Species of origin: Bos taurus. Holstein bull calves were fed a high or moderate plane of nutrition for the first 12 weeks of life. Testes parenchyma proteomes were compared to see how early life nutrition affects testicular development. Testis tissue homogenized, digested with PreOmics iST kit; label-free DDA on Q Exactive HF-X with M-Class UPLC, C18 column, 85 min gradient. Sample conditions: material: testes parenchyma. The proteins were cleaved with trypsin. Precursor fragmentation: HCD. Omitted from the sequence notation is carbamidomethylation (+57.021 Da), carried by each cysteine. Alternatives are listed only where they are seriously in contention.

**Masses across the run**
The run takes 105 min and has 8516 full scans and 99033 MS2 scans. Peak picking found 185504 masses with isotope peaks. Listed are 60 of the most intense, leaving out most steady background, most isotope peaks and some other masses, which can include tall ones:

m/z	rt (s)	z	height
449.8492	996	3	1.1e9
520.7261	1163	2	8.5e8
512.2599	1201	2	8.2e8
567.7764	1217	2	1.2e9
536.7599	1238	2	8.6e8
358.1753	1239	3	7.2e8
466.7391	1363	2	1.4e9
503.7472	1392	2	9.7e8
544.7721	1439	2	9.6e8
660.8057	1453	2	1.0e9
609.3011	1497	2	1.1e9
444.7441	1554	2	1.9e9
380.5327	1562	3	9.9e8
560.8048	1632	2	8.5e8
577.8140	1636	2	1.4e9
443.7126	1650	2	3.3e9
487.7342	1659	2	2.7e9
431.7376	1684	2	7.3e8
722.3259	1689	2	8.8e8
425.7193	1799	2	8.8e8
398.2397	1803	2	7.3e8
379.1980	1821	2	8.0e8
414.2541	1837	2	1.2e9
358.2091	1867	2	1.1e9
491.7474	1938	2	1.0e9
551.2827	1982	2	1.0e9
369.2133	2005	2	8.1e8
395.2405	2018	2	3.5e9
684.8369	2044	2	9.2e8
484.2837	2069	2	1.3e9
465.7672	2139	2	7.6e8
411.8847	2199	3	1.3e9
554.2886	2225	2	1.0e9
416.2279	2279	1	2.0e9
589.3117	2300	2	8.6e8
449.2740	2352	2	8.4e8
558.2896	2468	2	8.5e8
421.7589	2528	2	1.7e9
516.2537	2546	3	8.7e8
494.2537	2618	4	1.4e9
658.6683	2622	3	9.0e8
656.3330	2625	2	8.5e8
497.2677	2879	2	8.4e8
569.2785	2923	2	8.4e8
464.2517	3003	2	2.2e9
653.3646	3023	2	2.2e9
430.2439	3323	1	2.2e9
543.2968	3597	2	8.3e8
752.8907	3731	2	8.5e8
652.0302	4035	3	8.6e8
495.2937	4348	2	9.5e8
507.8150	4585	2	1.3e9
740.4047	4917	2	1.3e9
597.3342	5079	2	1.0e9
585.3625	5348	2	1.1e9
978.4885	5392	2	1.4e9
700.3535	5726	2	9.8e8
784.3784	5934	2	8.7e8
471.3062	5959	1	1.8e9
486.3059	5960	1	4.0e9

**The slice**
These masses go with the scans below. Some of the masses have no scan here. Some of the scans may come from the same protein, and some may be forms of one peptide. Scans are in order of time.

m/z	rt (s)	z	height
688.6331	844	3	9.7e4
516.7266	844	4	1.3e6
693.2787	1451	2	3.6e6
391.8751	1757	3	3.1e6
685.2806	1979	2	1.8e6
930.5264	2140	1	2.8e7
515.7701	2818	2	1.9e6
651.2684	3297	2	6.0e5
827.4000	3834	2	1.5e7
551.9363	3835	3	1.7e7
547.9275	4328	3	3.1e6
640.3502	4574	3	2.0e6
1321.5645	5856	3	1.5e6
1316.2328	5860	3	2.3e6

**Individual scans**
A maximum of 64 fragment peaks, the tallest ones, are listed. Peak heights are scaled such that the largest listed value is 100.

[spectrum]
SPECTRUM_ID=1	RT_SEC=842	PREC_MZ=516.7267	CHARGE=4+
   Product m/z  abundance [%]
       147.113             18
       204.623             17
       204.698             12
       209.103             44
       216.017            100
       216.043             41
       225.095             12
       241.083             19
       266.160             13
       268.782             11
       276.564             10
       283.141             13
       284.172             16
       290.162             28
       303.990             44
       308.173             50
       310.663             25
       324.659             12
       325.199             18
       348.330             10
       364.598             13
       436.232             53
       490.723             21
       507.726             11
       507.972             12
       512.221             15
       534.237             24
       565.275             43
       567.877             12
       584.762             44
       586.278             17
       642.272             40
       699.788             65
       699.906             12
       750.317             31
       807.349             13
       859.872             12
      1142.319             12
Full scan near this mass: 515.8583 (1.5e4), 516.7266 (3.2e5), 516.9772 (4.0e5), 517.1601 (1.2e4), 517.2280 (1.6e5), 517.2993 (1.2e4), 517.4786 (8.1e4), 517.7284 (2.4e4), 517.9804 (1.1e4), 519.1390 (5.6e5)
Proposed sequence: HAVQETDDTSHQEAACHK
P(correct): 0.99
Assignments:
| m/z | ion |
|---|---|
| 699.788 | y(12) 2+ |
| 436.232 | b(4) |
| 308.173 | b(3) |
| 584.762 | y(10) 2+ |
| 209.103 | b(2) |
| 565.275 | b(5) |
| 642.272 | y(11) 2+ |
| 750.317 | y(13) 2+ |
| 290.162 | b(3)-H2O |
| 534.237 | y(9) 2+ |
| 490.723 | y(8) 2+ |
| 147.113 | y(1) |
| 586.278 | y(5) |
| 284.172 | y(2) |
| 512.221 | precursor-H2O 4+ |
| 266.160 | y(2)-H2O |
| 283.141 | b(5) 2+ |
| 324.659 | b(6)-H2O 2+ |

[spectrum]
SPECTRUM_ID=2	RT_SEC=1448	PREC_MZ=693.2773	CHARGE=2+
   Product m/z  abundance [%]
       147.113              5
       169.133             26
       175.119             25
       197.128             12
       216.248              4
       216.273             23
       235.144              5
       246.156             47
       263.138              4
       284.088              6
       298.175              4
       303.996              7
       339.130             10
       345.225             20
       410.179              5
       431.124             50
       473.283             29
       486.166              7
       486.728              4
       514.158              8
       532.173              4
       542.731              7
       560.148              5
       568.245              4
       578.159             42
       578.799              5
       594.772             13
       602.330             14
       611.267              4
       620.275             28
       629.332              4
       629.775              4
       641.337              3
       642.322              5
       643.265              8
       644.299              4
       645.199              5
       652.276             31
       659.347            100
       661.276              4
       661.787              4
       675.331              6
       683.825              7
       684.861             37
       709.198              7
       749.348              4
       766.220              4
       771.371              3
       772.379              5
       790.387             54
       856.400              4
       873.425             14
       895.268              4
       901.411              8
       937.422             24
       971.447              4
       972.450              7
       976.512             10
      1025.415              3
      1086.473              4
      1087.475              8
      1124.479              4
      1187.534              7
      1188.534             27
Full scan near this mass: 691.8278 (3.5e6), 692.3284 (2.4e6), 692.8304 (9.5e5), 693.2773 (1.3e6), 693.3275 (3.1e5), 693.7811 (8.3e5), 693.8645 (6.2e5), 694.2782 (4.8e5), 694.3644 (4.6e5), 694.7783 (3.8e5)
Proposed sequence: EGDM[+15.9949]M[+15.9949]MGEQVAR
P(correct): 0.99
Assignments:
| m/z | ion |
|---|---|
| 659.347 | y(6) |
| 790.387 | y(7) |
| 431.124 | b(4)-H2O |
| 246.156 | y(2) |
| 578.159 | b(5)-H2O |
| 473.283 | y(4) |
| 175.119 | y(1) |
| 937.422 | y(8) |
| 345.225 | y(3) |
| 602.330 | y(5) |
| 873.425 | y(8)-CH4SO |
| 542.731 | y(9) 2+ |
| 709.198 | b(6)-H2O |
| 284.088 | b(3)-H2O |
| 772.379 | y(7)-H2O |
| 642.322 | y(6)-NH3 |
| 661.276 | precursor-CH4SO 2+ |
| 895.268 | b(8)-H2O |
| 766.220 | b(7)-H2O |
| 532.173 | b(5)-CH4SO |
| 641.337 | y(6)-H2O |

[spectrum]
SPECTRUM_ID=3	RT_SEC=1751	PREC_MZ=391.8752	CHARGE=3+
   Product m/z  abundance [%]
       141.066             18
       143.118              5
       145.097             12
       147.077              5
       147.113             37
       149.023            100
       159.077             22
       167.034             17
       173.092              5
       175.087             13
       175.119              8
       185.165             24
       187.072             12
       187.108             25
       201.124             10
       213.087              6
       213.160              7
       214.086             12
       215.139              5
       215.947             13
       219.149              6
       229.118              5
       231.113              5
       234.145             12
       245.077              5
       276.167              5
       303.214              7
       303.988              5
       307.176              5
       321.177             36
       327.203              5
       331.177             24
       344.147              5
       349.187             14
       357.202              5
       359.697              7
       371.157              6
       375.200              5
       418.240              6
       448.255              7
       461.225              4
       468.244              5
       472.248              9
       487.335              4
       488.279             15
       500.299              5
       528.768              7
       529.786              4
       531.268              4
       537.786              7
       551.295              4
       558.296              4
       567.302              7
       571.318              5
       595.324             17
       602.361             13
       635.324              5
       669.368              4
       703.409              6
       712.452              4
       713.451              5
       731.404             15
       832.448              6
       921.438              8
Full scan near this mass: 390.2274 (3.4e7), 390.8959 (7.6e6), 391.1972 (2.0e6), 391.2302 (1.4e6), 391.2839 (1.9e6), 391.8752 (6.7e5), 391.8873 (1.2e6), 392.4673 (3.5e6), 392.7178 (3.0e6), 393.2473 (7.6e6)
Proposed sequence: VEDVEALDRK
P(correct): 0.99
Assignments:
| m/z | ion |
|---|---|
| 147.113 | y(1) |
| 731.404 | y(6) |
| 602.361 | y(5) |
| 201.124 | a(2) |
| 303.214 | y(2) |
| 528.768 | y(9)-H2O 2+ |
| 418.240 | y(3) |
| 229.118 | b(2) |
| 344.147 | b(3) |
| 357.202 | y(6)-H2O 2+ |

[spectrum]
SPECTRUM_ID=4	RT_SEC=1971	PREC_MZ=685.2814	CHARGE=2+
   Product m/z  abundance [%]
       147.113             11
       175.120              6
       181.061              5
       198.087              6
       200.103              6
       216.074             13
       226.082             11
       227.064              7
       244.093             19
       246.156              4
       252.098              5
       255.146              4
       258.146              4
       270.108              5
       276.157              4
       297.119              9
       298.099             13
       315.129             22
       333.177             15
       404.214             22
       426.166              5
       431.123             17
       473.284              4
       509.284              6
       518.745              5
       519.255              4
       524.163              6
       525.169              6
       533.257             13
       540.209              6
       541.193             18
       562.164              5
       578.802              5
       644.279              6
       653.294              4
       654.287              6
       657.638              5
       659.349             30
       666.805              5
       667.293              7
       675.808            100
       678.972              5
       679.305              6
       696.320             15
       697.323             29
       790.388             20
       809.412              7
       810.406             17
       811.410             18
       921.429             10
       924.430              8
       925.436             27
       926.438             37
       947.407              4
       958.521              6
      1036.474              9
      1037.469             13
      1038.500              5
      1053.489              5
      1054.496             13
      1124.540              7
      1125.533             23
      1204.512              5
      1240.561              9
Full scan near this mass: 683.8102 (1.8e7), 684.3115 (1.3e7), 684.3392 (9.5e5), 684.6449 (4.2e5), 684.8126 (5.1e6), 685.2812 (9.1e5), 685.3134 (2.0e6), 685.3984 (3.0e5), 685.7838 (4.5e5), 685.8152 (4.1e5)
Relative to scan 2, the neutral mass is about 15.99 Da lighter. Shared peaks include scan 2's y(1), y(2), y(4), y(6) and y(7). Shifted by that mass: that scan's y(8) to 921.429.
Proposed sequence: EGDM[+15.9949]MMGEQVAR
P(correct): 0.90
Assignments:
| m/z | ion |
|---|---|
| 659.349 | y(6) |
| 790.388 | y(7) |
| 431.123 | b(4)-H2O |
| 921.429 | y(8) |
| 175.120 | y(1) |
| 562.164 | b(5)-H2O |
| 473.284 | y(4) |
| 246.156 | y(2) |
Probable second peptide in the scan: QDAQDLYEAGEK, 2+, precursor 683.81. Ions: y(1) 147.113, b(2) 244.093, y(2) 276.157, b(3) 315.129, y(3) 333.177, y(4) 404.214, y(5) 533.257, y(6) 696.320, y(8) 924.430

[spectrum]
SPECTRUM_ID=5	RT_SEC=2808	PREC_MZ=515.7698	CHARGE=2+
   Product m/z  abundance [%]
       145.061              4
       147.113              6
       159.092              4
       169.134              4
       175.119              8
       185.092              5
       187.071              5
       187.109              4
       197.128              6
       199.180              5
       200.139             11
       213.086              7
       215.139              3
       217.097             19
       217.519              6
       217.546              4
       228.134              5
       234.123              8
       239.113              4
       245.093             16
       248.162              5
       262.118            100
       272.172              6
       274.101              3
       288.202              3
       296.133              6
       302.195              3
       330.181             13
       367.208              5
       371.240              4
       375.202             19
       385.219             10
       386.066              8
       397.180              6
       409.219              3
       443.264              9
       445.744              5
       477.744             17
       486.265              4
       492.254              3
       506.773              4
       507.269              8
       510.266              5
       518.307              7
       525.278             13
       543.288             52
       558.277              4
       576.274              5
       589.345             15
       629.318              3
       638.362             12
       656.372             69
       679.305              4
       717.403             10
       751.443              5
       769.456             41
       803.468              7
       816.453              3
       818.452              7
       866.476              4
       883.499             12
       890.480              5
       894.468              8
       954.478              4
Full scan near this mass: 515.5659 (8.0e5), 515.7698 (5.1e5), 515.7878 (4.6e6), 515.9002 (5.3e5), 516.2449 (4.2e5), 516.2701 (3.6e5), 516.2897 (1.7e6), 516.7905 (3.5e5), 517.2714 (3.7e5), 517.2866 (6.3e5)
Proposed sequence: DPTQAFVPR
P(correct): 0.90
Assignments:
| m/z | ion |
|---|---|
| 589.345 | y(5) |
| 717.403 | y(6) |
| 175.119 | y(1) |
| 818.452 | y(7) |
| 213.086 | b(2) |
| 518.307 | y(4) |
| 272.172 | y(2) |
| 185.092 | a(2) |
| 371.240 | y(3) |
Probable second peptide in the scan: FNILGTHTK, 2+, precursor 515.79. Ions: y(1) 147.113, y(2) 248.162, b(2) 262.118, b(3) 375.202, y(3) 385.219, y(4) 486.265, y(5) 543.288, y(6) 656.372, y(7) 769.456, y(8) 883.499

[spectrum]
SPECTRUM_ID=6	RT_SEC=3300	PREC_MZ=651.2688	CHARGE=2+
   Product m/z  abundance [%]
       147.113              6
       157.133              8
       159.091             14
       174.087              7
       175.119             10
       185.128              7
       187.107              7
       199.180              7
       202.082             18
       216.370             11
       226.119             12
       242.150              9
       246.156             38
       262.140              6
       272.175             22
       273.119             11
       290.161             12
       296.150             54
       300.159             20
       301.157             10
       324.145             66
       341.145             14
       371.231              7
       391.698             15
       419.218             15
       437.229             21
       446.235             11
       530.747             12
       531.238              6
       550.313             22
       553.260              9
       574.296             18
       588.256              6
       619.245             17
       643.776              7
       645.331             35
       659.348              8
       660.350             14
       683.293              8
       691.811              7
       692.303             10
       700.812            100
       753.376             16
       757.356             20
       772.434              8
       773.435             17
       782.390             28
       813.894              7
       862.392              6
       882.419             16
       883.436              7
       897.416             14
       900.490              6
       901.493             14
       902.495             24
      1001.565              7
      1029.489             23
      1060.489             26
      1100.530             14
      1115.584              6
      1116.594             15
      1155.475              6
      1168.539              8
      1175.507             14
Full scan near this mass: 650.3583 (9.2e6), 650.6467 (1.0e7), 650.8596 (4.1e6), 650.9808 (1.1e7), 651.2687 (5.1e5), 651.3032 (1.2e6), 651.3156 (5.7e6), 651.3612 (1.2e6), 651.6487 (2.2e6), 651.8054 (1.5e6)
Proposed sequence: no peptide assigned

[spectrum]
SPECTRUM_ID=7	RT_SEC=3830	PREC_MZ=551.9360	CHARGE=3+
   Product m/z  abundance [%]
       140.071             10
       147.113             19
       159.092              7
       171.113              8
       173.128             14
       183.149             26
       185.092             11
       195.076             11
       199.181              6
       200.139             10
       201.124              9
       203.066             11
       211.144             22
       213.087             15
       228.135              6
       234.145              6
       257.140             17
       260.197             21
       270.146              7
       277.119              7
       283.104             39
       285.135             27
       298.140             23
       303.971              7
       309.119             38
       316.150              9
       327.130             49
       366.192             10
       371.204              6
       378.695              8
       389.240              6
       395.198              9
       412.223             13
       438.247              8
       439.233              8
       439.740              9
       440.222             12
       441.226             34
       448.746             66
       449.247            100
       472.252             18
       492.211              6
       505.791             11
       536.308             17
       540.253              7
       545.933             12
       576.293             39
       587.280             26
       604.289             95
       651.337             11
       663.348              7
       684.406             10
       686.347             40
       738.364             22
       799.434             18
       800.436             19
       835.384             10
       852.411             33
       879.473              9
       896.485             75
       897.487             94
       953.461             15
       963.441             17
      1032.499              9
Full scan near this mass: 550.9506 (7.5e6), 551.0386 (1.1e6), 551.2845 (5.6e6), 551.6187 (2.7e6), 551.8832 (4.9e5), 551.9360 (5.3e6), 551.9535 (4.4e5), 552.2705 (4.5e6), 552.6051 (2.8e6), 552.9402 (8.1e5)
Proposed sequence: HFVGYPTNSDFELK
P(correct): 0.99
Assignments:
| m/z | ion |
|---|---|
| 604.289 | b(5) |
| 576.293 | a(5) |
| 441.226 | b(4) |
| 852.411 | y(7) |
| 285.135 | b(2) |
| 738.364 | y(6) |
| 260.197 | y(2) |
| 147.113 | y(1) |
| 257.140 | a(2) |
| 536.308 | y(4) |
| 953.461 | y(8) |
| 545.933 | precursor-H2O 3+ |
| 651.337 | y(5) |
| 366.192 | b(3)-H2O |
| 835.384 | y(7)-NH3 |
| 1032.499 | y(9)-H2O |
| 389.240 | y(3) |

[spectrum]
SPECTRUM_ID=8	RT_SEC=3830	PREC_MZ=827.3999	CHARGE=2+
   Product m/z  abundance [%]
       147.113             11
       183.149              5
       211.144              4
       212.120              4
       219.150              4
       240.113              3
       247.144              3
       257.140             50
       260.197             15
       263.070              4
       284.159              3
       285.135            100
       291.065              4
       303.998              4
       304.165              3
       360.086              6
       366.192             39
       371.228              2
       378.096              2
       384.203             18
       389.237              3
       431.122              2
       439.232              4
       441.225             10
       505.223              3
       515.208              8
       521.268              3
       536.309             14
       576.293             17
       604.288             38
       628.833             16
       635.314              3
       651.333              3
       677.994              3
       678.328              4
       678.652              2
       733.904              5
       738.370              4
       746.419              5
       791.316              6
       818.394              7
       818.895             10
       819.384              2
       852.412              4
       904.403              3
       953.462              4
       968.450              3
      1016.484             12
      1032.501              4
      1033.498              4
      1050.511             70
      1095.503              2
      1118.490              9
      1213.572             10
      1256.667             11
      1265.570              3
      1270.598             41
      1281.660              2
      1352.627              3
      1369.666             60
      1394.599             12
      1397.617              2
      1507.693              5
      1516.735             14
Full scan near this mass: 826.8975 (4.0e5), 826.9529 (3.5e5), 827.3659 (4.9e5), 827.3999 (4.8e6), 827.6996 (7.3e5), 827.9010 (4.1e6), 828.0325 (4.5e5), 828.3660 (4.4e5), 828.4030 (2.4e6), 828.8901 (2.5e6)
The same neutral mass as scan 7, in a different charge state and at about the same time. Recurring here: scan 7's y(1), y(2), y(3), y(4), y(5), y(6), y(7) and y(8).
Proposed sequence: HFVGYPTNSDFELK
P(correct): 0.99
Assignments:
| m/z | ion |
|---|---|
| 285.135 | b(2) |
| 1050.511 | y(9) |
| 1369.666 | y(12) |
| 257.140 | a(2) |
| 1270.598 | y(11) |
| 366.192 | b(3)-H2O |
| 604.288 | b(5) |
| 384.203 | b(3) |
| 576.293 | a(5) |
| 260.197 | y(2) |
| 1516.735 | y(13) |
| 536.309 | y(4) |
| 1394.599 | b(12) |
| 147.113 | y(1) |
| 818.895 | precursor-NH3 2+ |
| 441.225 | b(4) |
| 1213.572 | y(10) |
| 1118.490 | b(10) |
| 515.208 | internal-PTNSD |
| 818.394 | precursor-H2O 2+ |
| 1507.693 | b(13) |
| 738.370 | y(6) |
| 852.412 | y(7) |
| 1033.498 | y(9)-H2O isotope |
| 219.150 | internal-FV-CO |
| 953.462 | y(8) |
| 1032.501 | y(9)-H2O |
| 1265.570 | b(11) |
| 304.165 | internal-FVG |
| 247.144 | internal-FV |
| 1352.627 | y(12)-NH3 |
| 651.333 | y(5) |
| 389.237 | y(3) |
| 371.228 | y(3)-H2O |

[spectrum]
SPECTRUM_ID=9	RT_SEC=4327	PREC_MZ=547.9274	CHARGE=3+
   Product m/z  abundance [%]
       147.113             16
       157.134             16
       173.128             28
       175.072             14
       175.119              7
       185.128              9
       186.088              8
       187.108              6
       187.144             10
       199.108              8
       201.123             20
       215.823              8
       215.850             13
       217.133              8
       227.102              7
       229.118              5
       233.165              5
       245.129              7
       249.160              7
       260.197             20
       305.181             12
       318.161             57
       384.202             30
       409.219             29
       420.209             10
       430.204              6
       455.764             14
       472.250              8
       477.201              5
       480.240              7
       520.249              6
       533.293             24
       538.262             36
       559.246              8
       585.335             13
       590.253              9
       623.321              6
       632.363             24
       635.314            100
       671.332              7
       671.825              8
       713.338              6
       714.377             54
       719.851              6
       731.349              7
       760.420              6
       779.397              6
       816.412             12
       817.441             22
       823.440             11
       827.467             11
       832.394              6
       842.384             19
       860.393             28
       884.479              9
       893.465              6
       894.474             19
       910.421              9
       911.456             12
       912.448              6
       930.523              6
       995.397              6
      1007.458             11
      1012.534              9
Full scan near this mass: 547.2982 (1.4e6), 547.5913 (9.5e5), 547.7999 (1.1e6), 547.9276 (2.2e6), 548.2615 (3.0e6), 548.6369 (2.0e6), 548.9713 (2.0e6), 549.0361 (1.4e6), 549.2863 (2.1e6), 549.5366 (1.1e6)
Proposed sequence: VFHPYSEFPEFSR
P(correct): 0.99
Assignments:
| m/z | ion |
|---|---|
| 635.314 | y(5) |
| 318.161 | y(5) 2+ |
| 538.262 | y(4) |
| 384.202 | b(3) |
| 409.219 | y(3) |
| 860.393 | b(7) |
| 842.384 | b(7)-H2O |
| 1007.458 | b(8) |
| 731.349 | b(6) |
| 175.119 | y(1) |
| 832.394 | a(7) |
| 520.249 | y(4)-H2O |
| 713.338 | b(6)-H2O |
| 477.201 | internal-PYSE |
Probable second peptide in the scan: SREVLELGQVLDTGK, 3+, precursor 548.64. Ions: y(1) 147.113, y(3) 305.181, y(4) 420.209, b(4) 472.250, y(5) 533.293, b(5) 585.335, y(6) 632.363, b(6) 714.377, y(7) 760.420, y(8) 817.441, b(7) 827.467, b(8) 884.479, y(9) 930.523

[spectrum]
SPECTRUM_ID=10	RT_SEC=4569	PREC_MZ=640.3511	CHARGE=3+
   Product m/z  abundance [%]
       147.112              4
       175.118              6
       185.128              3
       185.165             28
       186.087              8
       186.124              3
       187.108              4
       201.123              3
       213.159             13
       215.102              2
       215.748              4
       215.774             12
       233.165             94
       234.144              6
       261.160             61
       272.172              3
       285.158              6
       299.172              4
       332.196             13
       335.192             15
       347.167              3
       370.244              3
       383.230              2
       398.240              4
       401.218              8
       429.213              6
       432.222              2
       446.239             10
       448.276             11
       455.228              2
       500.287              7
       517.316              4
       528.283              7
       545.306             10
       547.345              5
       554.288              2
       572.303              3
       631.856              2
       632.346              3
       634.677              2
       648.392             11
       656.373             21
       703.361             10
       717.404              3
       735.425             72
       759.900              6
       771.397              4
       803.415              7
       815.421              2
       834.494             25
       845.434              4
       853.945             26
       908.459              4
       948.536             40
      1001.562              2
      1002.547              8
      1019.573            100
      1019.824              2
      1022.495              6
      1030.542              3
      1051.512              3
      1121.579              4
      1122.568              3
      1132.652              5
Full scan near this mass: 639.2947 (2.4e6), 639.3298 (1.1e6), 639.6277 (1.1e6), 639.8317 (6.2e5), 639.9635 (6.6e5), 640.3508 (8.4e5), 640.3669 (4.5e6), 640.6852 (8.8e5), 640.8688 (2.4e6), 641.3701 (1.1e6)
Proposed sequence: LVTSIGNIVNHDPIVGDR
P(correct): 0.99
Assignments:
| m/z | ion |
|---|---|
| 185.165 | a(2) |
| 853.945 | y(16) 2+ |
| 656.373 | y(6) |
| 213.159 | b(2) |
| 703.361 | y(13) 2+ |
| 446.239 | y(4) |
| 803.415 | y(15) 2+ |
| 759.900 | y(14) 2+ |
| 175.118 | y(1) |
| 285.158 | internal-IGN |
| 429.213 | y(4)-NH3 |
| 1022.495 | y(9) |
| 1121.579 | y(10) |
| 845.434 | y(16)-NH3 2+ |
| 398.240 | internal-IGNI |
| 908.459 | y(8) |
| 771.397 | y(7) |
| 632.346 | b(12) 2+ |
| 347.167 | y(3) |
| 634.677 | precursor-NH3 3+ |
| 383.230 | b(4)-H2O |
Probable second peptide in the scan: FLANVSTVLTSK, 2+, precursor 640.37. Ions: y(1) 147.112, y(2) 234.144, b(2) 261.160, b(3) 332.196, y(3) 335.192, y(4) 448.276, b(5) 545.306, y(5) 547.345, y(6) 648.392, y(7) 735.425, y(8) 834.494, y(9) 948.536, y(10) 1019.573, y(11) 1132.652

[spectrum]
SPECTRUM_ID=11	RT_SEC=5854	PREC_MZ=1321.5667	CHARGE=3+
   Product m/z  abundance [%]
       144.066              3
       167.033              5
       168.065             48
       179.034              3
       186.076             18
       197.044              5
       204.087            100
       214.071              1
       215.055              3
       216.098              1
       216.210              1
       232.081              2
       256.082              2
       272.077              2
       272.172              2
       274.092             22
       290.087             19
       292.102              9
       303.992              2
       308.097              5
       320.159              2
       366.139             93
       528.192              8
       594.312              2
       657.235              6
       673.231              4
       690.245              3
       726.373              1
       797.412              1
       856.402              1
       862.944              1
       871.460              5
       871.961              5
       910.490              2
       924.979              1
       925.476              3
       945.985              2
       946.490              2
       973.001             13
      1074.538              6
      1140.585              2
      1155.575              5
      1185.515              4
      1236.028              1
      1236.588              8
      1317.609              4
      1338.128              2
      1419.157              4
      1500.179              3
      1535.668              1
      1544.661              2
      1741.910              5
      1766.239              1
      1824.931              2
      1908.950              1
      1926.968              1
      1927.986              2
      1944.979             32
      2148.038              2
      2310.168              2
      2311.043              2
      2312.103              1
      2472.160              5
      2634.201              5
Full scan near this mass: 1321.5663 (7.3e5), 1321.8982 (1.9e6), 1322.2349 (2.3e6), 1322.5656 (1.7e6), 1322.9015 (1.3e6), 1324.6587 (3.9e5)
Proposed sequence: GLGFN[+2220.7674]LTELAEAEIHK
P(correct): 0.90
Assignments:
| m/z | ion |
|---|---|
| 204.087 | HexNAc |
| 366.139 | HexHexNAc |
| 168.065 | HexNAc-2H2O |
| 1944.979 | Y1 |
| 274.092 | NeuAc-H2O |
| 290.087 | NeuGc-H2O |
| 186.076 | HexNAc-H2O |
| 973.001 | Y1 2+ |
| 292.102 | NeuAc |
| 528.192 | Hex2HexNAc |
| 1236.588 | Y4 2+ |
| 657.235 | HexHexNAcNeuAc |
| 1074.538 | Y2 2+ |
| 871.961 | Y0 2+ isotope |
| 308.097 | NeuGc |
| 2472.160 | Y4 |
| 1155.575 | Y3 2+ |
| 2634.201 | Y5 |
| 1741.910 | Y0 |
| 871.460 | Y0 2+ |
| 1317.609 | Y5 2+ |
| 144.066 | HexNAc fragment |
| 2310.168 | Y3 |
| 1140.585 | y(10) |
| 910.490 | y(8) |
| 2148.038 | Y2 |
| 726.373 | y(6) |
| 797.412 | y(7) |

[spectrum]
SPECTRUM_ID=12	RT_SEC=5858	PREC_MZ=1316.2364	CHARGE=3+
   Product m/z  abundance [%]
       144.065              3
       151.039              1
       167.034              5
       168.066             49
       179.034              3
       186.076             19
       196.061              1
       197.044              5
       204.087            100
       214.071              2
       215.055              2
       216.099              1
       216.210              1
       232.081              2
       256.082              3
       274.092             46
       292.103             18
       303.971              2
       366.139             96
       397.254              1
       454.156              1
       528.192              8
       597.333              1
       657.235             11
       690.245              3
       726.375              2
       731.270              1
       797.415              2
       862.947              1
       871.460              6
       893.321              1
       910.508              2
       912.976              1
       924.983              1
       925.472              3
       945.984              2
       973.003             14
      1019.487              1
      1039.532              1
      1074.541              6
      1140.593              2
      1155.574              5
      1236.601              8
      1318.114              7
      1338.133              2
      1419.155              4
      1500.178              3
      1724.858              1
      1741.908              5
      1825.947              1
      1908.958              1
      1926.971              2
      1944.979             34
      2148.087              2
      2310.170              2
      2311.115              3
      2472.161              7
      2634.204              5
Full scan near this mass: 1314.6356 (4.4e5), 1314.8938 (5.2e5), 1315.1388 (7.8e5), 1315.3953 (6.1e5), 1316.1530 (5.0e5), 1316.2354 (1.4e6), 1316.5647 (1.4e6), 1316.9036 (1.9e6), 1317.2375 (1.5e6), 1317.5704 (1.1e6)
Proposed sequence: GLGFN[+2204.7724]LTELAEAEIHK
P(correct): 0.90
Assignments:
| m/z | ion |
|---|---|
| 204.087 | HexNAc |
| 366.139 | HexHexNAc |
| 168.066 | HexNAc-2H2O |
| 274.092 | NeuAc-H2O |
| 1944.979 | Y1 |
| 186.076 | HexNAc-H2O |
| 292.103 | NeuAc |
| 973.003 | Y1 2+ |
| 657.235 | HexHexNAcNeuAc |
| 1236.601 | Y4 2+ |
| 528.192 | Hex2HexNAc |
| 2472.161 | Y4 |
| 1074.541 | Y2 2+ |
| 871.460 | Y0 2+ |
| 1155.574 | Y3 2+ |
| 1741.908 | Y0 |
| 2634.204 | Y5 |
| 144.065 | HexNAc fragment |
| 2148.087 | Y2 |
| 797.415 | y(7) |
| 1140.593 | y(10) |
| 910.508 | y(8) |
| 726.375 | y(6) |
| 1039.532 | y(9) |
| 597.333 | y(5) |
| 397.254 | y(3) |

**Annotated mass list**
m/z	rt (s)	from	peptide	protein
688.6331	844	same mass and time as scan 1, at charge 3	HAVQETDDTSHQEAACHK	SERPINA1
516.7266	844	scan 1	HAVQETDDTSHQEAACHK	SERPINA1
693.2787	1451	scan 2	EGDM[+15.9949]M[+15.9949]MGEQVAR	PTGR1
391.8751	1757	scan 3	VEDVEALDRK	PYGB
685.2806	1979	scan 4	EGDM[+15.9949]MMGEQVAR	PTGR1
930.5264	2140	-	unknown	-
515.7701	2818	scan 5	DPTQAFVPR	PYGB
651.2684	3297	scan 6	unknown	-
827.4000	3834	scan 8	HFVGYPTNSDFELK	PTGR1
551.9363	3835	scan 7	HFVGYPTNSDFELK	PTGR1
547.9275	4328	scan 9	VFHPYSEFPEFSR	EFHD1
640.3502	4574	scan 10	LVTSIGNIVNHDPIVGDR	PYGB
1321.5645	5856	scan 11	GLGFN[+2220.7674]LTELAEAEIHK	SERPINA1
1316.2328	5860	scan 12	GLGFN[+2204.7724]LTELAEAEIHK	SERPINA1

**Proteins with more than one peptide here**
- Scans 1, 11 and 12: 2 peptides of Alpha-1-antiproteinase (SERPINA1, P34955). These scans cover residues 30-47 and 101-116 of its 416 residues.
- Scans 2, 4, 7 and 8: 2 peptides of Prostaglandin reductase 1 (PTGR1, Q3SZJ4). These scans cover residues 12-25 and 59-70 of its 329 residues.
- Scans 3, 5 and 10: 3 peptides of Glycogen phosphorylase, brain form (PYGB, Q3B7M9). These scans cover residues 594-602, 623-640 and 716-725 of its 843 residues.